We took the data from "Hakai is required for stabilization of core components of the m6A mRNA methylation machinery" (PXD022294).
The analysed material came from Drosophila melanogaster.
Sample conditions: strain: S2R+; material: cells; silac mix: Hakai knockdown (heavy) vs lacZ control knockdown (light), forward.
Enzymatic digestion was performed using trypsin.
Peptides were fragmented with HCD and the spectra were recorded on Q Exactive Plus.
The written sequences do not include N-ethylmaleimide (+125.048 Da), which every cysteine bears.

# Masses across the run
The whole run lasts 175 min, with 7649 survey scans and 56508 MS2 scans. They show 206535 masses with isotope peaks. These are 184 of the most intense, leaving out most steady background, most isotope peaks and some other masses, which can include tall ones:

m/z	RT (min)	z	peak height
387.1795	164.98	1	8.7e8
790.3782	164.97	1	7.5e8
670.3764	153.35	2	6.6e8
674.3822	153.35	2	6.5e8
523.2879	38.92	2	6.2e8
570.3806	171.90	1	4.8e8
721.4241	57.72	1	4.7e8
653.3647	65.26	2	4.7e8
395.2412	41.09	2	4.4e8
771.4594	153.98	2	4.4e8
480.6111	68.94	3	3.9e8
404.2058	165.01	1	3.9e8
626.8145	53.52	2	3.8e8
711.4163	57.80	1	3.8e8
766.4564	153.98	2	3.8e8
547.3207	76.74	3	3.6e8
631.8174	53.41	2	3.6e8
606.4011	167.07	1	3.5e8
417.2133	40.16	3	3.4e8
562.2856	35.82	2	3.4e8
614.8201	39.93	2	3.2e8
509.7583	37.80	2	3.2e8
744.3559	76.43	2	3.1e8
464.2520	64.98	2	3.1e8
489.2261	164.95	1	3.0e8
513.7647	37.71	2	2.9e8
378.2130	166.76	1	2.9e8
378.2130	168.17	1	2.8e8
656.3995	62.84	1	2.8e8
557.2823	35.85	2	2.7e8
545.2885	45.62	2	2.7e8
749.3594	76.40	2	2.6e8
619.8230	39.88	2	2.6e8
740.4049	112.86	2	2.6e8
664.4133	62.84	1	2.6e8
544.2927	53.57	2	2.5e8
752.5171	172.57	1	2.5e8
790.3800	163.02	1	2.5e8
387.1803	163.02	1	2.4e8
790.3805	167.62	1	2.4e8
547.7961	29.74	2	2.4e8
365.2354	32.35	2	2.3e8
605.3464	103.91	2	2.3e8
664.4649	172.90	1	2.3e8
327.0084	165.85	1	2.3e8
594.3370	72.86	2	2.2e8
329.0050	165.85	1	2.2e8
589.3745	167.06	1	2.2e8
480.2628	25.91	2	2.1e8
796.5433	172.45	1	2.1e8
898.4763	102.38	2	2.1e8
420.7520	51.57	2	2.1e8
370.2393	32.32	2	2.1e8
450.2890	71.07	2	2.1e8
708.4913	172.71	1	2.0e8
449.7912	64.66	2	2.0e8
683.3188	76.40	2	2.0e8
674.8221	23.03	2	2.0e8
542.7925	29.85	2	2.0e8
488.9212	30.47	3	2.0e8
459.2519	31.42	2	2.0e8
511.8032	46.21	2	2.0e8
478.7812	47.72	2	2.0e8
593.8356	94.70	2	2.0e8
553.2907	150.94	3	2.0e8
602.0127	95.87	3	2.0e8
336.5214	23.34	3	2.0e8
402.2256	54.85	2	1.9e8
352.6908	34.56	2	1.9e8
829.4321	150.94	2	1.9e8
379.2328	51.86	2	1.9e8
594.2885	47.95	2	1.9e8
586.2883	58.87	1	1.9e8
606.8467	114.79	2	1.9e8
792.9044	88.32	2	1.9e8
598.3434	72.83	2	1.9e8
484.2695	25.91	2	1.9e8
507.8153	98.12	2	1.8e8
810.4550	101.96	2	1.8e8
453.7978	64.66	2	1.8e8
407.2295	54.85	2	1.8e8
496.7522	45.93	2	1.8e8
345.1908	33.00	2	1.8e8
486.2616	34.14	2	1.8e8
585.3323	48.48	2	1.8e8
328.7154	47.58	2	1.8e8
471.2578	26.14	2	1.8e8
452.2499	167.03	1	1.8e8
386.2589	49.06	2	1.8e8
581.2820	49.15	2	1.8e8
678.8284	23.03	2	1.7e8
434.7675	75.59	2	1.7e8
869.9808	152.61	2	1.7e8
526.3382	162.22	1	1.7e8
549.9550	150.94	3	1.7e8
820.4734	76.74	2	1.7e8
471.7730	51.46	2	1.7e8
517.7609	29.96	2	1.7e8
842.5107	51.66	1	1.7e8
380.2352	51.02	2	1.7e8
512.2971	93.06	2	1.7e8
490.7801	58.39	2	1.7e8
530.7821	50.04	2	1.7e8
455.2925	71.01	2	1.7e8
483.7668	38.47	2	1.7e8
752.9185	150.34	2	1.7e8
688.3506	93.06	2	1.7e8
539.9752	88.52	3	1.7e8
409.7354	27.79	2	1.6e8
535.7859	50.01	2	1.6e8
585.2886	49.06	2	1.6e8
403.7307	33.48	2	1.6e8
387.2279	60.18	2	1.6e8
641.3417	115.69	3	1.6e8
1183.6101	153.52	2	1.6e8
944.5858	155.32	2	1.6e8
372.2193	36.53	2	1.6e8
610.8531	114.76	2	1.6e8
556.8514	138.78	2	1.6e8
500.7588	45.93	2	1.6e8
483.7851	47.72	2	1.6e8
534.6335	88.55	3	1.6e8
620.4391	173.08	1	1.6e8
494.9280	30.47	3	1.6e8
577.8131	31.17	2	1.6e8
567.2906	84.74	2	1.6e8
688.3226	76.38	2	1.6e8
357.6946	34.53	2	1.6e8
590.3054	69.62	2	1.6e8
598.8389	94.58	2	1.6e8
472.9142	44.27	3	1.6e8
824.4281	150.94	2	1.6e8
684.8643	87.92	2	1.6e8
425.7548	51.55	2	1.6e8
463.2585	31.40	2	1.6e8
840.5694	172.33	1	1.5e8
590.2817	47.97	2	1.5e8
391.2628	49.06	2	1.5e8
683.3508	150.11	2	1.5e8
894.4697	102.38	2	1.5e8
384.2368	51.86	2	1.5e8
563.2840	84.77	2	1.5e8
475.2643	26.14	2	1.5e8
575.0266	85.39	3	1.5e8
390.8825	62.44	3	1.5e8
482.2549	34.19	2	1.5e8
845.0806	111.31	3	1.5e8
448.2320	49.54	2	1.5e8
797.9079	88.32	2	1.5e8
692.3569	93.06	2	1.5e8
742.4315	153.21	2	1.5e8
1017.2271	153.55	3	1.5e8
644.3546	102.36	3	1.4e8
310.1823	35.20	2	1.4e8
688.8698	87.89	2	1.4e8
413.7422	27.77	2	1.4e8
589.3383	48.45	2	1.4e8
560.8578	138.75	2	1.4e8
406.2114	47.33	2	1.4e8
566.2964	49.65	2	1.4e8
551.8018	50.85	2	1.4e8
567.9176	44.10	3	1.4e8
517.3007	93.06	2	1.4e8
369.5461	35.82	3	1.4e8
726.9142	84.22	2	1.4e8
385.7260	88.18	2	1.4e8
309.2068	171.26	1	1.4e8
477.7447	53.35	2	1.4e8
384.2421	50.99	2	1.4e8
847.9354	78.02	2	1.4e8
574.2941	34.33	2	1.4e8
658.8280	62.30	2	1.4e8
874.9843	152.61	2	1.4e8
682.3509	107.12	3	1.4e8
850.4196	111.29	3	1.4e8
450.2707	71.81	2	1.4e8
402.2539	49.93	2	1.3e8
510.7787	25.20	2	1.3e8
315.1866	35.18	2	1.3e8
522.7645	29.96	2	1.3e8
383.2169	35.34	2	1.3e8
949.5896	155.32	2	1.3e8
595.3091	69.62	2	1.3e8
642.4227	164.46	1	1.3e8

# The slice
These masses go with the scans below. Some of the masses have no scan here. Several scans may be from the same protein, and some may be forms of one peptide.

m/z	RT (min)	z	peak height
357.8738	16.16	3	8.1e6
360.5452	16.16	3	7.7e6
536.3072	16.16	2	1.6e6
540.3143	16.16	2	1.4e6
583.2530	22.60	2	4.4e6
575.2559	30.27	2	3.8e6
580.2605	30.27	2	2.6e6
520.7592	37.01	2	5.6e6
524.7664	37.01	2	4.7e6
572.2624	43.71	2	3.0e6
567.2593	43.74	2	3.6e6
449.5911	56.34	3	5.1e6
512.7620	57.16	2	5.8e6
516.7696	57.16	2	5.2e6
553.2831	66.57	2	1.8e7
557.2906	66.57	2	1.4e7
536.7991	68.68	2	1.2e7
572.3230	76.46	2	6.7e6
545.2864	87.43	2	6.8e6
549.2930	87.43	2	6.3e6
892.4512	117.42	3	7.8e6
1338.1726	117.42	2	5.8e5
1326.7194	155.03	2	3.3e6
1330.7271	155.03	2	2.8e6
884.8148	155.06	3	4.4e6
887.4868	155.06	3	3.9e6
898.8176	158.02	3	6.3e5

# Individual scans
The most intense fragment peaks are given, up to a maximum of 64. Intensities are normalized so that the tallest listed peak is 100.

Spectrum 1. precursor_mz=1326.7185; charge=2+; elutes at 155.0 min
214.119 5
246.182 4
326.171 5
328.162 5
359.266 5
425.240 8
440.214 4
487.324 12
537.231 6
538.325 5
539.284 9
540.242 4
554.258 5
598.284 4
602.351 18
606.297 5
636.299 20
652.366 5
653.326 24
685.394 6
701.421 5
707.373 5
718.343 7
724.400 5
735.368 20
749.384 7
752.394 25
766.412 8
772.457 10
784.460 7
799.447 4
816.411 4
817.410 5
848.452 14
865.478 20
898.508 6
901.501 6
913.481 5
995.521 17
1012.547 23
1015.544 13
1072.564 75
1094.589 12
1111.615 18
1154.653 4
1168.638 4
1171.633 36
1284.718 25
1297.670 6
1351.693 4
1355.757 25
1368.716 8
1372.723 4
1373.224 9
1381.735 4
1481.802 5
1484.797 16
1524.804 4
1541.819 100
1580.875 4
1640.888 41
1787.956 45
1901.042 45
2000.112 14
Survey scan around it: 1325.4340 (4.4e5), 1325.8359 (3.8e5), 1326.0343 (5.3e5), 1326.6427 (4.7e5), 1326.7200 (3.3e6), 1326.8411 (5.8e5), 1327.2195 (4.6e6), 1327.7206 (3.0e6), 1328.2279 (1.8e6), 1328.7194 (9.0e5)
Matched peaks: 246.18 = y2 +VK; 359.27 = y3 +L; 487.32 = y4 +Q; 602.35 = y5 +D; 701.42 = y6 +V; 772.46 = y7 +A; 901.50 = y8 +E; 1015.54 = y9 +N; 1072.56 = y10 +G; 1171.63 = y11 +V; 1284.72 = y12 +L; 1355.76 = y13 +A; 1484.80 = y14 +E; 1541.82 = y15 +G; 1640.89 = y16 +V; 1787.96 = y17 +F; 1901.04 = y18 +L; 2000.11 = y19 +V; 214.12 = b2 +VN; 328.16 = b3 +N; 540.24 = b5 +PD; 653.33 = b6 +L; 752.39 = b7 +V; 865.48 = b8 +L; 1012.55 = b9 +F; 1111.62 = b10 +V; 1168.64 = b11 +G; 1297.67 = b12 +E; 1368.72 = b13 +A; 1481.80 = b14 +L; 1580.88 = b15 +V; 1524.80 = y15-NH3; 636.30 = b6-NH3; 735.37 = b7-NH3; 848.45 = b8-NH3; 995.52 = b9-NH3; 1094.59 = b10-NH3; 1351.69 = b13-NH3; 724.40 = a7; 326.17 = PDL internal; 425.24 = PDLV internal; 440.21 = NPDL internal; 538.33 = PDLVL internal; 685.39 = PDLVLF internal
Assignment: VNNPDLVLFVGEALVGNEAVDQLVK - 99%

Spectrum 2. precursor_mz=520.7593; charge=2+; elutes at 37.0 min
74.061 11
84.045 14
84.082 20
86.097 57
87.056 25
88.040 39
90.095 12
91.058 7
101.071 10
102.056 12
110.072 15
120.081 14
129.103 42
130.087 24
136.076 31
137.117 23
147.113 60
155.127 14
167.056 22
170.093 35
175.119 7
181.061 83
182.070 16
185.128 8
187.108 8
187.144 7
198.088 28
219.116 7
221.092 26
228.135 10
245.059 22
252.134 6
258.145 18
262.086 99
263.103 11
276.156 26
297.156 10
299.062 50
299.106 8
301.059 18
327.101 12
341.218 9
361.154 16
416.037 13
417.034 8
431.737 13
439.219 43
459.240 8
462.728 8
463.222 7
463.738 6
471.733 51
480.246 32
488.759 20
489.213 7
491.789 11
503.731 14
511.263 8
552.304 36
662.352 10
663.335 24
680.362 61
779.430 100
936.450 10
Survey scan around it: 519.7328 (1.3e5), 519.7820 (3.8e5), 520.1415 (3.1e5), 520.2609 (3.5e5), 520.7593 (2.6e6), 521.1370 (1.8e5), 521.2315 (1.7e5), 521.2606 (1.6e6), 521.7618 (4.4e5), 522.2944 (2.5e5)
Matched peaks: 147.11 = y1 +K; 276.16 = y2 +E; 439.22 = y3 +Y; 552.30 = y4 +L; 680.36 = y5 +Q; 779.43 = y6 +V; 463.74 = y7²⁺ +M[Oxidation]; 262.09 = b2 +NM[Oxidation]; 361.15 = b3 +V; 489.21 = b4 +Q; 129.10 = y1-H2O; 130.09 = y1-NH3; 258.15 = y2-H2O; 662.35 = y5-H2O; 663.34 = y5-NH3; 431.74 = y7-CH4SO²⁺; 198.09 = b2-CH4SO; 245.06 = b2-NH3; 297.16 = b3-CH4SO; 87.06 = a1; 488.76 = parent-CH4SO²⁺; 228.14 = VQ internal; 341.22 = VQL internal; 84.05 = immonium E-H2O; 84.08 = immonium K-NH3; 86.10 = immonium L/I; 101.07 = immonium Q; 102.06 = immonium E; 136.08 = immonium Y
Assignment: NM[Oxidation]VQLYEK - 99%

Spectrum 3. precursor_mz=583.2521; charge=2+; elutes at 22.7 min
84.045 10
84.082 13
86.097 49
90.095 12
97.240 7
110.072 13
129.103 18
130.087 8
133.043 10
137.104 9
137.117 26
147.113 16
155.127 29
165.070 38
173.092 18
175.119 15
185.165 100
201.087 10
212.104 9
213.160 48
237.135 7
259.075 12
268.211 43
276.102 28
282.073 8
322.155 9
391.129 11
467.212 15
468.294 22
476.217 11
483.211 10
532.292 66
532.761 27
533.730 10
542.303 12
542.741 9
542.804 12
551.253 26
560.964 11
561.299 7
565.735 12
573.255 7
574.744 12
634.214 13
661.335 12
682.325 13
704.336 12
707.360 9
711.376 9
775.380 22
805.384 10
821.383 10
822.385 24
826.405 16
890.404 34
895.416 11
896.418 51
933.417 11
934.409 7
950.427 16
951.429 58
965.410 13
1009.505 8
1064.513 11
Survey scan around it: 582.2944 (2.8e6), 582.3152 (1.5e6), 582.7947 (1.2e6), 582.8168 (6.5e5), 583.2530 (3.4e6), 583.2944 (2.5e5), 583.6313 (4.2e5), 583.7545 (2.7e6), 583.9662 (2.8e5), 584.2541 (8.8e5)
Matched peaks: 175.12 = y1 +R; 322.16 = y2 +M[Oxidation]; 532.29 = y4 +PL; 661.34 = y5 +E; 775.38 = y6 +N; 890.40 = y7 +D; 276.10 = b2 +M[Oxidation]Q; 391.13 = b3 +D; 634.21 = b5 +NE; 468.29 = y4-CH4SO; 711.38 = y6-CH4SO; 826.41 = y7-CH4SO; 212.10 = b2-CH4SO; 259.08 = b2-NH3; 551.25 = parent-CH4SO²⁺; 574.74 = parent-NH3²⁺; 84.05 = immonium E-H2O; 86.10 = immonium L/I
Assignment: M[Oxidation]QDNEPLM[Oxidation]R - 99%

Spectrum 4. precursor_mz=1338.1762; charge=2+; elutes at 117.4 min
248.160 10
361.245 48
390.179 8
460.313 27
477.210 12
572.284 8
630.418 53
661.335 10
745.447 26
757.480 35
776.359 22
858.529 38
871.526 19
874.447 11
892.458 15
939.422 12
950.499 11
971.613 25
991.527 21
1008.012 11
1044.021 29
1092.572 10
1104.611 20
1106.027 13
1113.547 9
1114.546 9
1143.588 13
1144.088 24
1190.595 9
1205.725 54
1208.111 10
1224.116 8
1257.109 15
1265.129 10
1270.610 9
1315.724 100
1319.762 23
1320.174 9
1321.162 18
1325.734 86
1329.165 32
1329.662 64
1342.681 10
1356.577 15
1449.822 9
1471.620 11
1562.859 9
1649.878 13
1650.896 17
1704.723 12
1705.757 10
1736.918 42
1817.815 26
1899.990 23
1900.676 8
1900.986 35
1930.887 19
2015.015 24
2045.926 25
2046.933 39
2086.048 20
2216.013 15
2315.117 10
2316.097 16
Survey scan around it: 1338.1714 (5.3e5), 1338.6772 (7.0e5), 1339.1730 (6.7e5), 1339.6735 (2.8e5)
Matched peaks: 248.16 = y2 +TK; 361.25 = y3 +L; 460.31 = y4 +V; 630.42 = y6 +GI; 745.45 = y7 +D; 858.53 = y8 +I; 971.61 = y9 +I; 1205.73 = y11 +PH; 1319.76 = y12 +N; 1562.86 = y14 +NE; 1649.88 = y15 +S; 1736.92 = y16 +S; 1899.99 = y17 +Y; 950.50 = y17²⁺; 2015.02 = y18 +D; 1008.01 = y18²⁺; 2086.05 = y19 +A; 1143.59 = y21²⁺ +SL; 390.18 = b3 +FNQ; 477.21 = b4 +S; 661.34 = b6 +LA; 776.36 = b7 +D; 939.42 = b8 +Y; 1356.58 = b12; 1704.72 = b15 +NPH; 1817.82 = b16 +I; 1930.89 = b17 +I; 2045.93 = b18 +D; 2216.01 = b20 +GI; 2315.12 = b21 +V; 1265.13 = b23²⁺ +LT; 572.28 = b5-H2O; 1329.17 = parent-H2O²⁺; 1329.66 = parent-NH3²⁺; 1144.09 = y21²⁺+i; 1900.99 = y17+i; 2046.93 = b18+i
Assignment: FNQSLADYSSNENPHIIDGIVLTK - 99%

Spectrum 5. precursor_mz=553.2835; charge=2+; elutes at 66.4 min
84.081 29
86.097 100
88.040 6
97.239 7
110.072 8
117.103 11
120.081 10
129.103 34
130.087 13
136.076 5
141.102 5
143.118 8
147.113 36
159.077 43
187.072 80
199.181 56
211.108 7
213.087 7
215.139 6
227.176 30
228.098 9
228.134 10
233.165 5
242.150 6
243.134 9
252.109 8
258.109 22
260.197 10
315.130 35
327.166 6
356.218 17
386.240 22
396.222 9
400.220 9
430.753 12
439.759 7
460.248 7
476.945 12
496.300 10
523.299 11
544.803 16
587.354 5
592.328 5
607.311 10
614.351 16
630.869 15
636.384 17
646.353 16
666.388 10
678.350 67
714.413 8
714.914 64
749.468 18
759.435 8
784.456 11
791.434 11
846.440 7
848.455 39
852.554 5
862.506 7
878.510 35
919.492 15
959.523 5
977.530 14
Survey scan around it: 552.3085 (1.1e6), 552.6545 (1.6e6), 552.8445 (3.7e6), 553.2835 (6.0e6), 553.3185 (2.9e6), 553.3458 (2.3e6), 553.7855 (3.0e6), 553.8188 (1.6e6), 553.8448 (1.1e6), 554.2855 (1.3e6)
Matched peaks: 147.11 = y1 +K; 260.20 = y2 +I; 607.31 = y5 +M[Oxidation]EA; 678.35 = y6 +A; 791.43 = y7 +I; 396.22 = y7²⁺; 848.46 = y8 +G; 919.49 = y9 +A; 460.25 = y9²⁺; 187.07 = b2 +DA; 258.11 = b3 +A; 315.13 = b4 +G; 129.10 = y1-H2O; 130.09 = y1-NH3; 614.35 = y6-CH4SO; 784.46 = y8-CH4SO; 88.04 = a1; 159.08 = a2; 242.15 = AGI internal; 84.08 = immonium K-NH3; 86.10 = immonium L/I
Assignment: DAAGIAM[Oxidation]EAIK - 99%
Likely interfering peptide: LLEIIHPAAK, charge 2, m/z 552.84; its peaks: 227.18 = b2; 356.22 = b3; 386.24 = y4; 523.30 = y5; 636.38 = y6; 749.47 = y7; 878.51 = y8

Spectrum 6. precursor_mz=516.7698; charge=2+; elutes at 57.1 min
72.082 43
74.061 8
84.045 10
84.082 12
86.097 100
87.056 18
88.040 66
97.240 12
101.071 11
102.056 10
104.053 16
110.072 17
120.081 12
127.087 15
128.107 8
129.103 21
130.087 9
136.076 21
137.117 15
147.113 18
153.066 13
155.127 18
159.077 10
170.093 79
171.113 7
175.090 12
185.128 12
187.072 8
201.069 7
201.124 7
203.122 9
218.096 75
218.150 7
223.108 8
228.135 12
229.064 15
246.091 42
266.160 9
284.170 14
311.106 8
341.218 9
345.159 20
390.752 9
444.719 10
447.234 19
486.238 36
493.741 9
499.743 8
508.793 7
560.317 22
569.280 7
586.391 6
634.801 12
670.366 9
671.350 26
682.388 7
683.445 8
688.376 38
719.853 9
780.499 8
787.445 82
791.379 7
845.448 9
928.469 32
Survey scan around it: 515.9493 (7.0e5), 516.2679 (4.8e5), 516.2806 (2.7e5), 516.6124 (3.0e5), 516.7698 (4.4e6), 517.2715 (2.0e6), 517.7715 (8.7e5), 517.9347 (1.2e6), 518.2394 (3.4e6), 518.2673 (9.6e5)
Matched peaks: 155.13 = y1 +K[Label:13C(6)15N(2)]; 284.17 = y2 +E; 447.23 = y3 +Y; 560.32 = y4 +L; 688.38 = y5 +Q; 787.45 = y6 +V; 246.09 = b2 +NM; 345.16 = b3 +V; 137.12 = y1-H2O; 266.16 = y2-H2O; 670.37 = y5-H2O; 671.35 = y5-NH3; 229.06 = b2-NH3; 569.28 = b5-NH3; 87.06 = a1; 218.10 = a2; 228.14 = VQ internal; 341.22 = VQL internal; 72.08 = immonium V; 84.05 = immonium E-H2O; 86.10 = immonium L/I; 101.07 = immonium Q; 102.06 = immonium E; 104.05 = immonium M; 136.08 = immonium Y
Assignment: NMVQLYEK[Label:13C(6)15N(2)] - 99%

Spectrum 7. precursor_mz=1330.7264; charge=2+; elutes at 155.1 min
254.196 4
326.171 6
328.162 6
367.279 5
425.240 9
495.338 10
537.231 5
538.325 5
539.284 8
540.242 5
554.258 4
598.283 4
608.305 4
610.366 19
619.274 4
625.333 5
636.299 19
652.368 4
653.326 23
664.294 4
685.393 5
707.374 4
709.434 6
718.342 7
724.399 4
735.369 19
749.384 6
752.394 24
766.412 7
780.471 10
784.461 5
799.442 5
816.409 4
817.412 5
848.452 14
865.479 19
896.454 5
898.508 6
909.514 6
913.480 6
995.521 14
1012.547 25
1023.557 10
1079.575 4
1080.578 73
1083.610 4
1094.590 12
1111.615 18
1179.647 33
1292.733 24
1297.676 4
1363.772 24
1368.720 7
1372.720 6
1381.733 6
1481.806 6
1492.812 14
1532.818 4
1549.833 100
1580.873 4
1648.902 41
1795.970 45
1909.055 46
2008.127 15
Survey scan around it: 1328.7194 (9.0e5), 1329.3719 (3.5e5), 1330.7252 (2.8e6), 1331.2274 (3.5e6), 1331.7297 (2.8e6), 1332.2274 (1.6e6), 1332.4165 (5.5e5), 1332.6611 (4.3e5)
Relative to scan 1, the neutral mass is about 8.02 Da heavier. Recurring here: that scan's b7, b8, b9, b10, b12, b13, b14 and b15. Moved by the same mass: scan 1's y2 to 254.20, y3 to 367.28, y4 to 495.34, y5 to 610.37, y6 to 709.43.
Matched peaks: 254.20 = y2 +VK[Label:13C(6)15N(2)]; 367.28 = y3 +L; 495.34 = y4 +Q; 610.37 = y5 +D; 709.43 = y6 +V; 780.47 = y7 +A; 909.51 = y8 +E; 1023.56 = y9 +N; 1080.58 = y10 +G; 1179.65 = y11 +V; 1292.73 = y12 +L; 1363.77 = y13 +A; 1492.81 = y14 +E; 1549.83 = y15 +G; 1648.90 = y16 +V; 1795.97 = y17 +F; 1909.06 = y18 +L; 2008.13 = y19 +V; 328.16 = b3 +VNN; 540.24 = b5 +PD; 653.33 = b6 +L; 752.39 = b7 +V; 865.48 = b8 +L; 1012.55 = b9 +F; 1111.62 = b10 +V; 1297.68 = b12 +GE; 1368.72 = b13 +A; 1481.81 = b14 +L; 1580.87 = b15 +V; 1532.82 = y15-NH3; 766.41 = y15-H2O²⁺; 636.30 = b6-NH3; 735.37 = b7-NH3; 848.45 = b8-NH3; 995.52 = b9-NH3; 1094.59 = b10-NH3; 625.33 = a6; 724.40 = a7; 326.17 = PDL internal; 425.24 = PDLV internal; 538.33 = PDLVL internal; 685.39 = PDLVLF internal
Assignment: VNNPDLVLFVGEALVGNEAVDQLVK[Label:13C(6)15N(2)] - 99%

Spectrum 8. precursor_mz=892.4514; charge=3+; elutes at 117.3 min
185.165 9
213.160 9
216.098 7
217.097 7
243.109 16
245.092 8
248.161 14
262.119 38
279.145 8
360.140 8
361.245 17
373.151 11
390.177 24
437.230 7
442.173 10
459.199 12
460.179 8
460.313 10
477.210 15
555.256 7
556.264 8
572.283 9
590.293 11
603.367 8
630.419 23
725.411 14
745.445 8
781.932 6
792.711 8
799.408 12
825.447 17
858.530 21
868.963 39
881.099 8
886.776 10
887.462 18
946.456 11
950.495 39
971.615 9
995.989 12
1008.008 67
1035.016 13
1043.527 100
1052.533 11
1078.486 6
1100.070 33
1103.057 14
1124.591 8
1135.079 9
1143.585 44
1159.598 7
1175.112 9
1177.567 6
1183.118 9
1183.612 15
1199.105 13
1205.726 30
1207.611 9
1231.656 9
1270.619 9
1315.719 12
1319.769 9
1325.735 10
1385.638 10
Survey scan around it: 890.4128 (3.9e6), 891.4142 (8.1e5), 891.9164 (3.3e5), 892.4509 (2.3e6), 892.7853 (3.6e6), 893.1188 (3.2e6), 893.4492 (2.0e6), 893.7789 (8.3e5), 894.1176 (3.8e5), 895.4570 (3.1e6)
The same neutral mass as scan 4, in a different charge state and at about the same time. Shared peaks include scan 4's y7, y8, y9, y11, y12, y17²⁺, y18²⁺ and y21²⁺.
Matched peaks: 248.16 = y2 +TK; 361.25 = y3 +L; 460.31 = y4 +V; 630.42 = y6 +GI; 745.45 = y7 +D; 858.53 = y8 +I; 971.62 = y9 +I; 1205.73 = y11 +PH; 603.37 = y11²⁺; 1319.77 = y12 +N; 781.93 = y14²⁺ +NE; 825.45 = y15²⁺ +S; 868.96 = y16²⁺ +S; 950.50 = y17²⁺ +Y; 1008.01 = y18²⁺ +D; 1043.53 = y19²⁺ +A; 1100.07 = y20²⁺ +L; 1143.59 = y21²⁺ +S; 1207.61 = y22²⁺ +Q; 262.12 = b2 +FN; 390.18 = b3 +Q; 477.21 = b4 +S; 590.29 = b5 +L; 1035.02 = y19-NH3²⁺; 1135.08 = y21-NH3²⁺; 1199.11 = y22-NH3²⁺; 245.09 = b2-NH3; 373.15 = b3-NH3; 459.20 = b4-H2O; 460.18 = b4-NH3; 572.28 = b5-H2O; 886.78 = parent-NH3³⁺; 185.17 = IV-CO internal; 213.16 = IV internal; 216.10 = QS internal; 243.11 = NQ internal
Assignment: FNQSLADYSSNENPHIIDGIVLTK - 99%

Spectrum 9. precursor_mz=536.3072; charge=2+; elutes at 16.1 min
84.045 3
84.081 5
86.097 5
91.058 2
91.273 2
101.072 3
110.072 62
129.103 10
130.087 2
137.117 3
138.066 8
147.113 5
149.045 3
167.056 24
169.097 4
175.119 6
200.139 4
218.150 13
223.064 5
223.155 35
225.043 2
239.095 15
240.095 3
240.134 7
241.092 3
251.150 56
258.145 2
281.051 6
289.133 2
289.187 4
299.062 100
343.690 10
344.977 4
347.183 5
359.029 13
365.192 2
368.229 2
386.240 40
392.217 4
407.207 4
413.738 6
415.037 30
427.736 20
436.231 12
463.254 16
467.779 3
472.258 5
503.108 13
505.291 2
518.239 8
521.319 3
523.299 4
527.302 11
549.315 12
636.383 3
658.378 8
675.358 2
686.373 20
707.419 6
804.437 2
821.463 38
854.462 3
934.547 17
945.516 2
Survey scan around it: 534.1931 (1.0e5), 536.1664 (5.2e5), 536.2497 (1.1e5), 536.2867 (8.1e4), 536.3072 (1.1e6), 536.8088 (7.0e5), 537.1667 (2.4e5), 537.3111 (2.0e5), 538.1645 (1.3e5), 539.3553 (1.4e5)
Matched peaks: 147.11 = y1 +K; 218.15 = y2 +A; 289.19 = y3 +A; 386.24 = y4 +P; 523.30 = y5 +H; 636.38 = y6 +L; 707.42 = y7 +A; 821.46 = y8 +N; 934.55 = y9 +L; 467.78 = y9²⁺; 251.15 = b2 +HL; 365.19 = b3 +N; 436.23 = b4 +A; 549.32 = b5 +L; 686.37 = b6 +H; 343.69 = b6²⁺; 392.22 = b7²⁺ +P; 854.46 = b8 +A; 427.74 = b8²⁺; 463.25 = b9²⁺ +A; 129.10 = y1-H2O; 130.09 = y1-NH3; 200.14 = y2-H2O; 368.23 = y4-H2O; 804.44 = y8-NH3; 347.18 = b3-H2O; 223.16 = a2; 521.32 = a5; 658.38 = a6; 527.30 = parent-H2O²⁺; 169.10 = PA internal; 240.13 = PAA internal; 84.08 = immonium K-NH3; 86.10 = immonium L/I; 110.07 = immonium H
Assignment: HLNALHPAAK - 99%

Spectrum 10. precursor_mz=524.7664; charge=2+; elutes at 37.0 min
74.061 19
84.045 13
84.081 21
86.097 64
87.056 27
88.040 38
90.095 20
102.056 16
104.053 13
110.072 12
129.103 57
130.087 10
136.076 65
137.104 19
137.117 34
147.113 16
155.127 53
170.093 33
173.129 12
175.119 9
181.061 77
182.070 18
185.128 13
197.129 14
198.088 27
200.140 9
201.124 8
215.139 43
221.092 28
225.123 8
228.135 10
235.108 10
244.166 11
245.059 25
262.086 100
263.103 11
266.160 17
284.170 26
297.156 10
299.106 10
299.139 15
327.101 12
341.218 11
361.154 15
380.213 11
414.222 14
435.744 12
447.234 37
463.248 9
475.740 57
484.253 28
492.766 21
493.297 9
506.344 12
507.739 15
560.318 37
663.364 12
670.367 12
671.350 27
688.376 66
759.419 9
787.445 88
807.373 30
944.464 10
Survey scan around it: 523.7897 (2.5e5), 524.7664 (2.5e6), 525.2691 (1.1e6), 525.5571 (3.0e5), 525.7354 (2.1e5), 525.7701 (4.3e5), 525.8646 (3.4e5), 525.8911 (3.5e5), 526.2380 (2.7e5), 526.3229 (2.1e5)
Compared with scan 2, this peptide measures about 8.01 Da heavier. Recurring here: scan 2's b2 and b3. Moved by the same mass: scan 2's y1 to 155.13, y2 to 284.17, y3 to 447.23, y4 to 560.32, y5 to 688.38.
Matched peaks: 155.13 = y1 +K[Label:13C(6)15N(2)]; 284.17 = y2 +E; 447.23 = y3 +Y; 560.32 = y4 +L; 688.38 = y5 +Q; 787.45 = y6 +V; 262.09 = b2 +NM[Oxidation]; 361.15 = b3 +V; 137.12 = y1-H2O; 266.16 = y2-H2O; 670.37 = y5-H2O; 671.35 = y5-NH3; 198.09 = b2-CH4SO; 245.06 = b2-NH3; 297.16 = b3-CH4SO; 87.06 = a1; 492.77 = parent-CH4SO²⁺; 200.14 = VQ-CO internal; 228.14 = VQ internal; 341.22 = VQL internal; 84.05 = immonium E-H2O; 86.10 = immonium L/I; 102.06 = immonium E; 104.05 = immonium M; 136.08 = immonium Y
Assignment: NM[Oxidation]VQLYEK[Label:13C(6)15N(2)] - 99%

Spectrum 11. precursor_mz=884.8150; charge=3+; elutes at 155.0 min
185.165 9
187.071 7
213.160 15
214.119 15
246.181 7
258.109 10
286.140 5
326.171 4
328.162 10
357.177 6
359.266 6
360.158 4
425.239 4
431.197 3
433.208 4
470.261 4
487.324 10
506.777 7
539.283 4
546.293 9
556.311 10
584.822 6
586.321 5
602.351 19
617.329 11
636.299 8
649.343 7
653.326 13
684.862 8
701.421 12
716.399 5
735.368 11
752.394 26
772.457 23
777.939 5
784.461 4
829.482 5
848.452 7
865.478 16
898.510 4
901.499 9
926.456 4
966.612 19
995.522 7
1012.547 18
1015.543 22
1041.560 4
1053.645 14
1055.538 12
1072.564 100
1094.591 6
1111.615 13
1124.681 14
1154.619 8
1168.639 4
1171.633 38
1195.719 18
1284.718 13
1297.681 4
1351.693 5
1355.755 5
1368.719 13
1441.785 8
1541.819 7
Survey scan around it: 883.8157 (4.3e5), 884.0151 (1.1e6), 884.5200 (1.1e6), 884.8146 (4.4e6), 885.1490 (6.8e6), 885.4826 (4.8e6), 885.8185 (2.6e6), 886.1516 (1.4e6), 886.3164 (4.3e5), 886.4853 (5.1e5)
Same neutral mass as scan 1, at another charge and at about the same time. The peaks in common include that scan's y7, y8, y9, y10, y11, y12, y13 and y15.
Matched peaks: 246.18 = y2 +VK; 359.27 = y3 +L; 487.32 = y4 +Q; 602.35 = y5 +D; 701.42 = y6 +V; 772.46 = y7 +A; 901.50 = y8 +E; 1015.54 = y9 +N; 1072.56 = y10 +G; 1171.63 = y11 +V; 586.32 = y11²⁺; 1284.72 = y12 +L; 1355.76 = y13 +A; 1541.82 = y15 +GE; 214.12 = b2 +VN; 328.16 = b3 +N; 653.33 = b6 +PDL; 752.39 = b7 +V; 865.48 = b8 +L; 1012.55 = b9 +F; 1111.62 = b10 +V; 1168.64 = b11 +G; 1297.68 = b12 +E; 1368.72 = b13 +A; 1055.54 = y10-NH3; 636.30 = b6-NH3; 735.37 = b7-NH3; 848.45 = b8-NH3; 995.52 = b9-NH3; 1094.59 = b10-NH3; 1351.69 = b13-NH3; 185.17 = LV-CO internal; 187.07 = GE internal; 213.16 = LV internal; 258.11 = GEA internal; 286.14 = VGE internal; 326.17 = PDL internal; 357.18 = DQL internal; 425.24 = PDLV internal; 433.21 = FVGE internal
Assignment: VNNPDLVLFVGEALVGNEAVDQLVK - 99%

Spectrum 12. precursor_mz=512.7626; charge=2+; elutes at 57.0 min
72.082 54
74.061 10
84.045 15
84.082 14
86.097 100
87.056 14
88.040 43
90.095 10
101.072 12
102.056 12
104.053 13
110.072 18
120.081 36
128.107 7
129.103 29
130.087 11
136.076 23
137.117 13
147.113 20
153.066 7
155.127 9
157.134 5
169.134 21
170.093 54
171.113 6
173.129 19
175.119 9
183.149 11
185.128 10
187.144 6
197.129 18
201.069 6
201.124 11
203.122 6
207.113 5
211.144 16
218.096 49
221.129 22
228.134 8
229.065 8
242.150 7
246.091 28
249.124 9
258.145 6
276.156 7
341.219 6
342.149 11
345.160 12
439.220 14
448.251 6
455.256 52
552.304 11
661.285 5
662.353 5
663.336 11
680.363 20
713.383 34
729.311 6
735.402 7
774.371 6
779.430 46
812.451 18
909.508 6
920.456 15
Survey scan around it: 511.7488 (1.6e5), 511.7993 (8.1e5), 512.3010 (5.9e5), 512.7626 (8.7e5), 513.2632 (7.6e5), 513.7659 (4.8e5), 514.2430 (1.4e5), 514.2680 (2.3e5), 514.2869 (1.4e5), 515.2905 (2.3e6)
Relative to scan 6, the neutral mass is about 8.01 Da lighter. Recurring here: scan 6's b2 and b3. Moved by the same mass: that scan's y1 to 147.11, y2 to 276.16, y3 to 439.22, y4 to 552.30, y5 to 680.36.
Matched peaks: 147.11 = y1 +K; 276.16 = y2 +E; 439.22 = y3 +Y; 552.30 = y4 +L; 680.36 = y5 +Q; 779.43 = y6 +V; 246.09 = b2 +NM; 345.16 = b3 +V; 129.10 = y1-H2O; 130.09 = y1-NH3; 258.15 = y2-H2O; 662.35 = y5-H2O; 663.34 = y5-NH3; 229.07 = b2-NH3; 87.06 = a1; 218.10 = a2; 228.13 = VQ internal; 242.15 = QL internal; 341.22 = VQL internal; 72.08 = immonium V; 84.05 = immonium E-H2O; 84.08 = immonium K-NH3; 86.10 = immonium L/I; 101.07 = immonium Q; 102.06 = immonium E; 104.05 = immonium M; 136.08 = immonium Y
Assignment: NMVQLYEK - 99%

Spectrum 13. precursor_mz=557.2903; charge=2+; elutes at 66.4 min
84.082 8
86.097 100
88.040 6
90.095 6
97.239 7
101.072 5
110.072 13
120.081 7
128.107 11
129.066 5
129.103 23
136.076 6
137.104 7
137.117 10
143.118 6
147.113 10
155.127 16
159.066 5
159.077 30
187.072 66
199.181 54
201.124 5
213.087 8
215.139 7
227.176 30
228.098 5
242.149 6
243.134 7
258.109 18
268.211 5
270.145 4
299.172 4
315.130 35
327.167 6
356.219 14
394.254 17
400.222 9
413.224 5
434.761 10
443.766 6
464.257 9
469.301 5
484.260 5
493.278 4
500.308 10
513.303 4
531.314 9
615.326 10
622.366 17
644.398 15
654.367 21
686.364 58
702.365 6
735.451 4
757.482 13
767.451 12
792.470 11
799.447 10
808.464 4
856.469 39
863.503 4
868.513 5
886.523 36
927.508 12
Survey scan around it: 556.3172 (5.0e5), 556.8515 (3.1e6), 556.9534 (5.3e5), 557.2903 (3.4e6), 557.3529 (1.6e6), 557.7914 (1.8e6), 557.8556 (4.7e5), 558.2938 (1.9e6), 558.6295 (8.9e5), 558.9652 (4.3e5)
Against scan 5, the neutral mass is about 8.01 Da heavier. The peaks in common include that scan's b2, b3 and b4. Shifted by that mass: scan 5's y1 to 155.13, y2 to 268.21, y5 to 615.33, y6 to 686.36, y7 to 799.45.
Matched peaks: 155.13 = y1 +K[Label:13C(6)15N(2)]; 268.21 = y2 +I; 615.33 = y5 +M[Oxidation]EA; 686.36 = y6 +A; 799.45 = y7 +I; 856.47 = y8 +G; 927.51 = y9 +A; 464.26 = y9²⁺; 187.07 = b2 +DA; 258.11 = b3 +A; 315.13 = b4 +G; 137.12 = y1-H2O; 622.37 = y6-CH4SO; 735.45 = y7-CH4SO; 792.47 = y8-CH4SO; 863.50 = y9-CH4SO; 88.04 = a1; 159.08 = a2; 101.07 = AG-CO internal; 129.07 = AG internal; 242.15 = AGI internal; 86.10 = immonium L/I
Assignment: DAAGIAM[Oxidation]EAIK[Label:13C(6)15N(2)] - 99%

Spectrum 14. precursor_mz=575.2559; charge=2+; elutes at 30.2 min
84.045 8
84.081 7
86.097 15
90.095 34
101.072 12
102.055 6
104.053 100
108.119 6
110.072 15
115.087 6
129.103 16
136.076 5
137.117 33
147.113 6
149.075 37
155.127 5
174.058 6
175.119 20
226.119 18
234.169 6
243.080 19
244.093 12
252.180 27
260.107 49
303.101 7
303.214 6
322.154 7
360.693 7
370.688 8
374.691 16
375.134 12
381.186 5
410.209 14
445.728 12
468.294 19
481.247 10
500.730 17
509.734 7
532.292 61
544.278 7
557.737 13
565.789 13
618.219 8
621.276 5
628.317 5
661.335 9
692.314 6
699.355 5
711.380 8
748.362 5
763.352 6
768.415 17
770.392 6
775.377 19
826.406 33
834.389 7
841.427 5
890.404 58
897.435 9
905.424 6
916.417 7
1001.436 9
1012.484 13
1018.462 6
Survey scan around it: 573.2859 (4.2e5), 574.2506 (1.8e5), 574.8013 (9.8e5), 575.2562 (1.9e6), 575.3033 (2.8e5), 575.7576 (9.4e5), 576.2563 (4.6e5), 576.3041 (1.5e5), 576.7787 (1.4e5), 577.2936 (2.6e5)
Against scan 3, this peptide measures about 15.99 Da lighter. Recurring here: scan 3's y1, y2, y4, y5, y6 and y7. Moved by the same mass: scan 3's b2 to 260.11, b3 to 375.13, b5 to 618.22.
Matched peaks: 175.12 = y1 +R; 322.15 = y2 +M[Oxidation]; 532.29 = y4 +PL; 661.34 = y5 +E; 775.38 = y6 +N; 890.40 = y7 +D; 1018.46 = y8 +Q; 509.73 = y8²⁺; 260.11 = b2 +MQ; 375.13 = b3 +D; 618.22 = b5 +NE; 468.29 = y4-CH4SO; 711.38 = y6-CH4SO; 826.41 = y7-CH4SO; 1001.44 = y8-NH3; 500.73 = y8-H2O²⁺; 243.08 = b2-NH3; 244.09 = QD internal; 84.05 = immonium E-H2O; 86.10 = immonium L/I; 101.07 = immonium Q; 102.06 = immonium E; 104.05 = immonium M
Assignment: MQDNEPLM[Oxidation]R - 99%

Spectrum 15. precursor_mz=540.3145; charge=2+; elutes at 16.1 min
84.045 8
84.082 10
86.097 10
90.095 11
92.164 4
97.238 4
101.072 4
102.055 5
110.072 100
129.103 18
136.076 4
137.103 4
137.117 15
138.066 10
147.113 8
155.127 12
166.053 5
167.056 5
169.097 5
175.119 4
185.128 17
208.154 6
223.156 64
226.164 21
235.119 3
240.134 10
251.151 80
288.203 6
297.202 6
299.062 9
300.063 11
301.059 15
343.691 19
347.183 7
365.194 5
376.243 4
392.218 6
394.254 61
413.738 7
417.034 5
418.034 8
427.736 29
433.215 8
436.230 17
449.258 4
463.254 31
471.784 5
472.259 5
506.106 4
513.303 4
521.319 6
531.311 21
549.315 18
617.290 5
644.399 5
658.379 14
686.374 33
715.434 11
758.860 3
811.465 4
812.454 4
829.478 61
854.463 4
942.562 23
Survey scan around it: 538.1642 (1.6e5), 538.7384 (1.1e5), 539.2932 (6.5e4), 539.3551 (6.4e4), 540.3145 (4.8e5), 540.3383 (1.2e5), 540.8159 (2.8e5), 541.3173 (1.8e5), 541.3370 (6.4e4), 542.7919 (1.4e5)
Compared with scan 9, the neutral mass is about 8.01 Da heavier. Shared peaks include scan 9's b4, b5, b6, b6²⁺, b7²⁺, b8, b8²⁺ and b9²⁺. Moved by the same mass: that scan's y1 to 155.13, y2 to 226.16, y3 to 297.20, y4 to 394.25, y5 to 531.31.
Matched peaks: 155.13 = y1 +K[Label:13C(6)15N(2)]; 226.16 = y2 +A; 297.20 = y3 +A; 394.25 = y4 +P; 531.31 = y5 +H; 644.40 = y6 +L; 715.43 = y7 +A; 829.48 = y8 +N; 942.56 = y9 +L; 471.78 = y9²⁺; 251.15 = b2 +HL; 365.19 = b3 +N; 436.23 = b4 +A; 549.32 = b5 +L; 686.37 = b6 +H; 343.69 = b6²⁺; 392.22 = b7²⁺ +P; 854.46 = b8 +A; 427.74 = b8²⁺; 463.25 = b9²⁺ +A; 137.12 = y1-H2O; 208.15 = y2-H2O; 376.24 = y4-H2O; 812.45 = y8-NH3; 347.18 = b3-H2O; 223.16 = a2; 521.32 = a5; 658.38 = a6; 169.10 = PA internal; 185.13 = AL internal; 235.12 = HP internal; 240.13 = PAA internal; 86.10 = immonium L/I; 110.07 = immonium H
Assignment: HLNALHPAAK[Label:13C(6)15N(2)] - 99%

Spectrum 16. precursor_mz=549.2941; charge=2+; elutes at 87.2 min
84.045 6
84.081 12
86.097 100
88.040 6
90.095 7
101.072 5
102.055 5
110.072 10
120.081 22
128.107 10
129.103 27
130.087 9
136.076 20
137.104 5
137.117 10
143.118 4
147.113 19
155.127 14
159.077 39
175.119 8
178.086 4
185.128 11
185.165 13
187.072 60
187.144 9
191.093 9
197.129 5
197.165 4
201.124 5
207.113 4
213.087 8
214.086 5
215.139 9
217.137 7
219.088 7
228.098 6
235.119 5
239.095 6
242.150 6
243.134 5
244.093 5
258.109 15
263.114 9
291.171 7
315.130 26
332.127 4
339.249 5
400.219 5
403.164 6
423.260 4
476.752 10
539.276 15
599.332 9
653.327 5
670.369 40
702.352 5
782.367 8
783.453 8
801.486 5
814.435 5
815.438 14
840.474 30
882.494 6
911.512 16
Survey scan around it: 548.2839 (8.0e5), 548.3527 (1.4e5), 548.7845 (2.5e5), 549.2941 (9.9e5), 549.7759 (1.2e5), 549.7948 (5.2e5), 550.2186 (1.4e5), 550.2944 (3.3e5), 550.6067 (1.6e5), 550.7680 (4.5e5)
Compared with scan 13, this peptide measures about 15.99 Da lighter. The peaks in common include that scan's b2, b3, b4 and y1. Moved by the same mass: scan 13's y5 to 599.33, y6 to 670.37, y7 to 783.45, y8 to 840.47, y9 to 911.51.
Matched peaks: 155.13 = y1 +K[Label:13C(6)15N(2)]; 339.25 = y3 +AI; 599.33 = y5 +ME; 670.37 = y6 +A; 783.45 = y7 +I; 840.47 = y8 +G; 911.51 = y9 +A; 187.07 = b2 +DA; 258.11 = b3 +A; 315.13 = b4 +G; 137.12 = y1-H2O; 88.04 = a1; 159.08 = a2; 185.13 = IA internal; 242.15 = AGI internal; 332.13 = AME internal; 403.16 = AMEA internal; 84.05 = immonium E-H2O; 86.10 = immonium L/I; 102.06 = immonium E
Assignment: DAAGIAMEAIK[Label:13C(6)15N(2)] - 99%

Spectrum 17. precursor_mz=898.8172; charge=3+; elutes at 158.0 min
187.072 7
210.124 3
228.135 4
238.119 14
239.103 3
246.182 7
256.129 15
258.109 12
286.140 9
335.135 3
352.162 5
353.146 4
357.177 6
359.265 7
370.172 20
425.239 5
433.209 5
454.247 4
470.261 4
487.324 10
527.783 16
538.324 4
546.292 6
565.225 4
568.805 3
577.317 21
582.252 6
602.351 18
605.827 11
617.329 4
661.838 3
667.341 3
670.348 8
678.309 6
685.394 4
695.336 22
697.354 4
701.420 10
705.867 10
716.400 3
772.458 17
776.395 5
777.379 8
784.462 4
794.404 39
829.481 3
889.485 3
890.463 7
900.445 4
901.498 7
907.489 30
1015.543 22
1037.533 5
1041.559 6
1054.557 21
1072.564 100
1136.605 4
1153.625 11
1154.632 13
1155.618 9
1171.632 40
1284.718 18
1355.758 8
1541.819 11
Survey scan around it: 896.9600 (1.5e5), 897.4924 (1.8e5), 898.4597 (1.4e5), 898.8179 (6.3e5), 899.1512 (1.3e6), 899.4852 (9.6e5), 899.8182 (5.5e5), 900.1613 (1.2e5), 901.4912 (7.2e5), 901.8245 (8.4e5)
Matched peaks: no ion series assigned
Assignment: no confident match

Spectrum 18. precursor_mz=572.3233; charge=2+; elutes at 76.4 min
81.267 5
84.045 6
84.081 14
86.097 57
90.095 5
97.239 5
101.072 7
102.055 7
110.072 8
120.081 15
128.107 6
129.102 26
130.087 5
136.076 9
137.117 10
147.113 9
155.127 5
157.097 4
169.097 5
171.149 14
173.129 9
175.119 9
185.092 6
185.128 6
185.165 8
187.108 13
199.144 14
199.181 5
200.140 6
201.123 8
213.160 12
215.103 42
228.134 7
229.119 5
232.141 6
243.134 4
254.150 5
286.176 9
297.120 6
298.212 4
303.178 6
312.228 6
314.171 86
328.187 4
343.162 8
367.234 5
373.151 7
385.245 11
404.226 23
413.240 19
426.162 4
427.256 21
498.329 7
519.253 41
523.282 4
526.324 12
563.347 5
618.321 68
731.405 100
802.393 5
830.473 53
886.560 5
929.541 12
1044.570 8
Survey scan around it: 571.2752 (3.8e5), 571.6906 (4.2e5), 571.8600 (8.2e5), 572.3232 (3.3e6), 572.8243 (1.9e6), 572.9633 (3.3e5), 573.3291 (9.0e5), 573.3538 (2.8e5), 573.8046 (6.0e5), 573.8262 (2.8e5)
Matched peaks: 175.12 = y1 +R; 232.14 = y2 +G; 303.18 = y3 +A; 404.23 = y4 +T; 519.25 = y5 +D; 618.32 = y6 +V; 731.41 = y7 +L; 830.47 = y8 +V; 929.54 = y9 +V; 1044.57 = y10 +D; 215.10 = b2 +VD; 314.17 = b3 +V; 413.24 = b4 +V; 526.32 = b5 +L; 187.11 = a2; 286.18 = a3; 385.25 = a4; 498.33 = a5; 171.15 = VV-CO internal; 185.17 = VL-CO internal; 199.14 = VV internal; 213.16 = VL internal; 312.23 = VVL internal; 328.19 = LVD internal; 427.26 = DVVL internal; 86.10 = immonium L/I
Assignment: VDVVLVDTAGR - 99%

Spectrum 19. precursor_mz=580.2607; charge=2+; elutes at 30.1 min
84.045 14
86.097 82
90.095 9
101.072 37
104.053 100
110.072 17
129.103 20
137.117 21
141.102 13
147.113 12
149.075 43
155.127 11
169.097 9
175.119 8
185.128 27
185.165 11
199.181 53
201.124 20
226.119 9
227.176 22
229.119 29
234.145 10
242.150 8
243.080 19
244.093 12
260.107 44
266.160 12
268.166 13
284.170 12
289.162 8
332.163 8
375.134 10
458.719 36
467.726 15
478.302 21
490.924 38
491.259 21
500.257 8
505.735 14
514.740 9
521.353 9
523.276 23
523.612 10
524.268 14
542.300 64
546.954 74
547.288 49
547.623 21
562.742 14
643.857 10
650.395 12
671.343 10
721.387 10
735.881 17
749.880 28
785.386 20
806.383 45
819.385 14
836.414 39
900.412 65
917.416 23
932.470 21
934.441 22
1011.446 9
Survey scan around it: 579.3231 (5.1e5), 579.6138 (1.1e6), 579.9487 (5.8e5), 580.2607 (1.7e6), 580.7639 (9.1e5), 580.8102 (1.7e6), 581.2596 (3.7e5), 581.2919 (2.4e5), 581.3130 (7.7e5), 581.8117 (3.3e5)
Relative to scan 14, this peptide measures about 10.01 Da heavier. Shared peaks include that scan's b2 and b3. Moved by the same mass: scan 14's y1 to 185.13, y2 to 332.16, y4 to 542.30, y5 to 671.34, y6 to 785.39.
Matched peaks: 185.13 = y1 +R[Label:13C(6)15N(4)]; 332.16 = y2 +M[Oxidation]; 542.30 = y4 +PL; 671.34 = y5 +E; 785.39 = y6 +N; 900.41 = y7 +D; 514.74 = y8²⁺ +Q; 260.11 = b2 +MQ; 375.13 = b3 +D; 268.17 = y2-CH4SO; 478.30 = y4-CH4SO; 721.39 = y6-CH4SO; 836.41 = y7-CH4SO; 1011.45 = y8-NH3; 505.74 = y8-H2O²⁺; 243.08 = b2-NH3; 84.05 = immonium E-H2O; 86.10 = immonium L/I; 101.07 = immonium Q; 104.05 = immonium M
Assignment: MQDNEPLM[Oxidation]R[Label:13C(6)15N(4)] - 99%

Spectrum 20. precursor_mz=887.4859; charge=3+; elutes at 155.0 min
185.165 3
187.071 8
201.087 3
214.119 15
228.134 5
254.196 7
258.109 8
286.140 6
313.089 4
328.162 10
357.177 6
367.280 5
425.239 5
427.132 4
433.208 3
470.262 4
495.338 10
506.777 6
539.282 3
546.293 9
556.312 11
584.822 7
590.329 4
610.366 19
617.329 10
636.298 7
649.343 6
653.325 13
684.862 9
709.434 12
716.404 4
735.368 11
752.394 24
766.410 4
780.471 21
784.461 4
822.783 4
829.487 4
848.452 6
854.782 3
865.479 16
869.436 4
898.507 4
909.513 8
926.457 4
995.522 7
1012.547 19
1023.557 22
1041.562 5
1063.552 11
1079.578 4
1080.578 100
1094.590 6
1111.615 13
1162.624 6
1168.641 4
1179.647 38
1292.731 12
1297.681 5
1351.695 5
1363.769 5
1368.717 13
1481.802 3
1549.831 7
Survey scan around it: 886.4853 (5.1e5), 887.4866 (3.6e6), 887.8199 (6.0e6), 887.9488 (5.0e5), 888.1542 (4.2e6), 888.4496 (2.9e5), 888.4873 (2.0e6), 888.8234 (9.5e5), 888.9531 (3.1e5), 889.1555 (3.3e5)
The same neutral mass as scan 7, at another charge and at about the same time. Shared peaks include that scan's y7, y8, y9, y10, y11, y12, y13 and y15.
Matched peaks: 254.20 = y2 +VK[Label:13C(6)15N(2)]; 367.28 = y3 +L; 495.34 = y4 +Q; 610.37 = y5 +D; 709.43 = y6 +V; 780.47 = y7 +A; 909.51 = y8 +E; 1023.56 = y9 +N; 1080.58 = y10 +G; 1179.65 = y11 +V; 590.33 = y11²⁺; 1292.73 = y12 +L; 1363.77 = y13 +A; 1549.83 = y15 +GE; 214.12 = b2 +VN; 328.16 = b3 +N; 653.33 = b6 +PDL; 752.39 = b7 +V; 865.48 = b8 +L; 1012.55 = b9 +F; 1111.62 = b10 +V; 1168.64 = b11 +G; 1297.68 = b12 +E; 1368.72 = b13 +A; 1481.80 = b14 +L; 1063.55 = y10-NH3; 1162.62 = y11-NH3; 766.41 = y15-H2O²⁺; 636.30 = b6-NH3; 735.37 = b7-NH3; 848.45 = b8-NH3; 995.52 = b9-NH3; 1094.59 = b10-NH3; 1351.70 = b13-NH3; 187.07 = GE internal; 201.09 = EA internal; 258.11 = GEA internal; 286.14 = VGE internal; 357.18 = DQL internal; 425.24 = PDLV internal; 433.21 = FVGE internal
Assignment: VNNPDLVLFVGEALVGNEAVDQLVK[Label:13C(6)15N(2)] - 99%

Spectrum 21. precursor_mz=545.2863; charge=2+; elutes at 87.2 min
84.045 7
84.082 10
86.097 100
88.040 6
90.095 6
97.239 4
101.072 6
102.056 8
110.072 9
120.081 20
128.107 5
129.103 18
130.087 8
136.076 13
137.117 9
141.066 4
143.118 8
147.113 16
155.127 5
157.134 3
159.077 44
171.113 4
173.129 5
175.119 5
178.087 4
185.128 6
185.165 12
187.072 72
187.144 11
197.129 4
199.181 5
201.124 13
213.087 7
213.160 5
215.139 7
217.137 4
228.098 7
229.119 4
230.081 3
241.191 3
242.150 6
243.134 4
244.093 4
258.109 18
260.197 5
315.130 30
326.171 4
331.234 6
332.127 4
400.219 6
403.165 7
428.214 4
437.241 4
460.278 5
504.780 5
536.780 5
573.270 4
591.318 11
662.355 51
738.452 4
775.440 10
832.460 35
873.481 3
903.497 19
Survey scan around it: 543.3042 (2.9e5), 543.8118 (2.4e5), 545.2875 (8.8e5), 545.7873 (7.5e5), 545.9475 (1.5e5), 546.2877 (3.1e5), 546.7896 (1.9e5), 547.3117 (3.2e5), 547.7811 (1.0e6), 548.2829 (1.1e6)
Compared with scan 16, this peptide measures about 8.02 Da lighter. Shared peaks include that scan's b2, b3 and b4. Moved by the same mass: scan 16's y1 to 147.11, y3 to 331.23, y5 to 591.32, y6 to 662.36, y7 to 775.44.
Matched peaks: 147.11 = y1 +K; 260.20 = y2 +I; 331.23 = y3 +A; 460.28 = y4 +E; 591.32 = y5 +M; 662.36 = y6 +A; 775.44 = y7 +I; 832.46 = y8 +G; 903.50 = y9 +A; 187.07 = b2 +DA; 258.11 = b3 +A; 315.13 = b4 +G; 428.21 = b5 +I; 129.10 = y1-H2O; 130.09 = y1-NH3; 88.04 = a1; 159.08 = a2; 400.22 = a5; 143.12 = GI-CO internal; 157.13 = IA-CO internal; 171.11 = GI internal; 185.13 = IA internal; 242.15 = AGI internal; 332.13 = AME internal; 403.17 = AMEA internal; 84.05 = immonium E-H2O; 84.08 = immonium K-NH3; 86.10 = immonium L/I; 102.06 = immonium E
Assignment: DAAGIAMEAIK - 99%

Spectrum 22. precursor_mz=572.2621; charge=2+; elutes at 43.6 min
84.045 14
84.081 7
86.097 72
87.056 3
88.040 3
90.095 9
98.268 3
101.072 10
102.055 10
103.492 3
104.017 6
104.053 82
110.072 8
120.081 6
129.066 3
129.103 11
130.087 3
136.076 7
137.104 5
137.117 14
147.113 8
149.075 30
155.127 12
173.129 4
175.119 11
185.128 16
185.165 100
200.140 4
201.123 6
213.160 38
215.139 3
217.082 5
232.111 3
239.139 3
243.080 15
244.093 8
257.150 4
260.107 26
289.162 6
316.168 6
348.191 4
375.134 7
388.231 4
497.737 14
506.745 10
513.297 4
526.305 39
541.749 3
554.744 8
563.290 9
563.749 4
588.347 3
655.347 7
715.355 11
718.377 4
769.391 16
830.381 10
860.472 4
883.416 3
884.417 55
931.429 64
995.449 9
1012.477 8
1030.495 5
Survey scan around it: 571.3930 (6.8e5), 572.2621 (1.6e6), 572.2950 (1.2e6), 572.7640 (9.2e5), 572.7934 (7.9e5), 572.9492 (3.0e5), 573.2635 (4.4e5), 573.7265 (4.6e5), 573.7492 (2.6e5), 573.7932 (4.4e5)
Relative to scan 19, the neutral mass is about 16.00 Da lighter. The peaks in common include scan 19's b2, b3 and y1. Shifted by that mass: scan 19's y2 to 316.17, y4 to 526.31, y5 to 655.35, y6 to 769.39, y7 to 884.42.
Matched peaks: 185.13 = y1 +R[Label:13C(6)15N(4)]; 316.17 = y2 +M; 526.31 = y4 +PL; 655.35 = y5 +E; 769.39 = y6 +N; 884.42 = y7 +D; 1012.48 = y8 +Q; 506.75 = y8²⁺; 260.11 = b2 +MQ; 375.13 = b3 +D; 995.45 = y8-NH3; 497.74 = y8-H2O²⁺; 243.08 = b2-NH3; 232.11 = a2; 563.75 = parent-NH3²⁺; 244.09 = QD internal; 84.05 = immonium E-H2O; 86.10 = immonium L/I; 87.06 = immonium N; 88.04 = immonium D; 101.07 = immonium Q; 102.06 = immonium E; 104.05 = immonium M
Assignment: MQDNEPLMR[Label:13C(6)15N(4)] - 99%

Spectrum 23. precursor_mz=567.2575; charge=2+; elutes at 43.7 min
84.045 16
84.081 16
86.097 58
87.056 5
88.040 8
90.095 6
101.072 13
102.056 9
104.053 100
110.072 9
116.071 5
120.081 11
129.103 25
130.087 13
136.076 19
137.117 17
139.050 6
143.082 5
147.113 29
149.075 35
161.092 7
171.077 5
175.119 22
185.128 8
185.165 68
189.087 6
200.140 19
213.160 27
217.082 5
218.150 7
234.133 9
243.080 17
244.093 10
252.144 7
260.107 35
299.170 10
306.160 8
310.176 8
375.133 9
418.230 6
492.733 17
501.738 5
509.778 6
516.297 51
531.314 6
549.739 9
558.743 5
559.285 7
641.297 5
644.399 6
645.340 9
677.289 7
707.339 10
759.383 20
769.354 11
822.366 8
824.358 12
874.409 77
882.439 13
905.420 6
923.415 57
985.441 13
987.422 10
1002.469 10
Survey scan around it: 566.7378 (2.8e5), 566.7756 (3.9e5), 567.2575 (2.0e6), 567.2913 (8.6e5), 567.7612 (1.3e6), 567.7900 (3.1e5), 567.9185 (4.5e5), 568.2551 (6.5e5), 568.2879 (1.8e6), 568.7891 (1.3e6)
Compared with scan 22, this peptide measures about 10.01 Da lighter. Shared peaks include that scan's b2 and b3. Shifted by that mass: scan 22's y1 to 175.12, y2 to 306.16, y4 to 516.30, y5 to 645.34, y6 to 759.38.
Matched peaks: 175.12 = y1 +R; 306.16 = y2 +M; 516.30 = y4 +PL; 645.34 = y5 +E; 759.38 = y6 +N; 874.41 = y7 +D; 1002.47 = y8 +Q; 501.74 = y8²⁺; 260.11 = b2 +MQ; 375.13 = b3 +D; 985.44 = y8-NH3; 492.73 = y8-H2O²⁺; 243.08 = b2-NH3; 558.74 = parent-NH3²⁺; 244.09 = QD internal; 84.05 = immonium E-H2O; 86.10 = immonium L/I; 87.06 = immonium N; 88.04 = immonium D; 101.07 = immonium Q; 102.06 = immonium E; 104.05 = immonium M
Assignment: MQDNEPLMR - 99%

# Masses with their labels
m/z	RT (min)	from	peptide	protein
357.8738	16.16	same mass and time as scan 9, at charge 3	HLNALHPAAK	SrpRalpha
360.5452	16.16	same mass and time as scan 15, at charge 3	HLNALHPAAK[Label:13C(6)15N(2)]	SrpRalpha
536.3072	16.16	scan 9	HLNALHPAAK	SrpRalpha
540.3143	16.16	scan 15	HLNALHPAAK[Label:13C(6)15N(2)]	SrpRalpha
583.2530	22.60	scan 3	M[Oxidation]QDNEPLM[Oxidation]R	SrpRalpha
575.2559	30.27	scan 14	MQDNEPLM[Oxidation]R	SrpRalpha
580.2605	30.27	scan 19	MQDNEPLM[Oxidation]R[Label:13C(6)15N(4)]	SrpRalpha
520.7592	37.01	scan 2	NM[Oxidation]VQLYEK	SrpRalpha
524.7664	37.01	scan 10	NM[Oxidation]VQLYEK[Label:13C(6)15N(2)]	SrpRalpha
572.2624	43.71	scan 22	MQDNEPLMR[Label:13C(6)15N(4)]	SrpRalpha
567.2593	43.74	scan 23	MQDNEPLMR	SrpRalpha
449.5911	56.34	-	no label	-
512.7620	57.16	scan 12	NMVQLYEK	SrpRalpha
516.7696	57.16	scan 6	NMVQLYEK[Label:13C(6)15N(2)]	SrpRalpha
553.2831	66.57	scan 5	DAAGIAM[Oxidation]EAIK	SrpRalpha
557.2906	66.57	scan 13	DAAGIAM[Oxidation]EAIK[Label:13C(6)15N(2)]	SrpRalpha
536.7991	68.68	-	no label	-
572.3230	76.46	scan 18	VDVVLVDTAGR	SrpRalpha
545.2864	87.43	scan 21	DAAGIAMEAIK	SrpRalpha
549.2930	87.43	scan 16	DAAGIAMEAIK[Label:13C(6)15N(2)]	SrpRalpha
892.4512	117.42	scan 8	FNQSLADYSSNENPHIIDGIVLTK	SrpRalpha
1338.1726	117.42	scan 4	FNQSLADYSSNENPHIIDGIVLTK	SrpRalpha
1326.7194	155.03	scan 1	VNNPDLVLFVGEALVGNEAVDQLVK	SrpRalpha
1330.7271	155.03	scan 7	VNNPDLVLFVGEALVGNEAVDQLVK[Label:13C(6)15N(2)]	SrpRalpha
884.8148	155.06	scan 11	VNNPDLVLFVGEALVGNEAVDQLVK	SrpRalpha
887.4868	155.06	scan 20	VNNPDLVLFVGEALVGNEAVDQLVK[Label:13C(6)15N(2)]	SrpRalpha
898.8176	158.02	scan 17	no label	-

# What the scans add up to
- Scans 1, 2, 3, 4, 5, 6, 7, 8, 9, 10, 11, 12, 13, 14, 15, 16, 18, 19, 20, 21, 22 and 23: 7 peptides of Signal recognition particle receptor subunit alpha homolog (SrpRalpha, Q9U5L1). These scans cover residues 448-457, 462-469, 474-484, 491-510 and 518-566 of its 614 residues.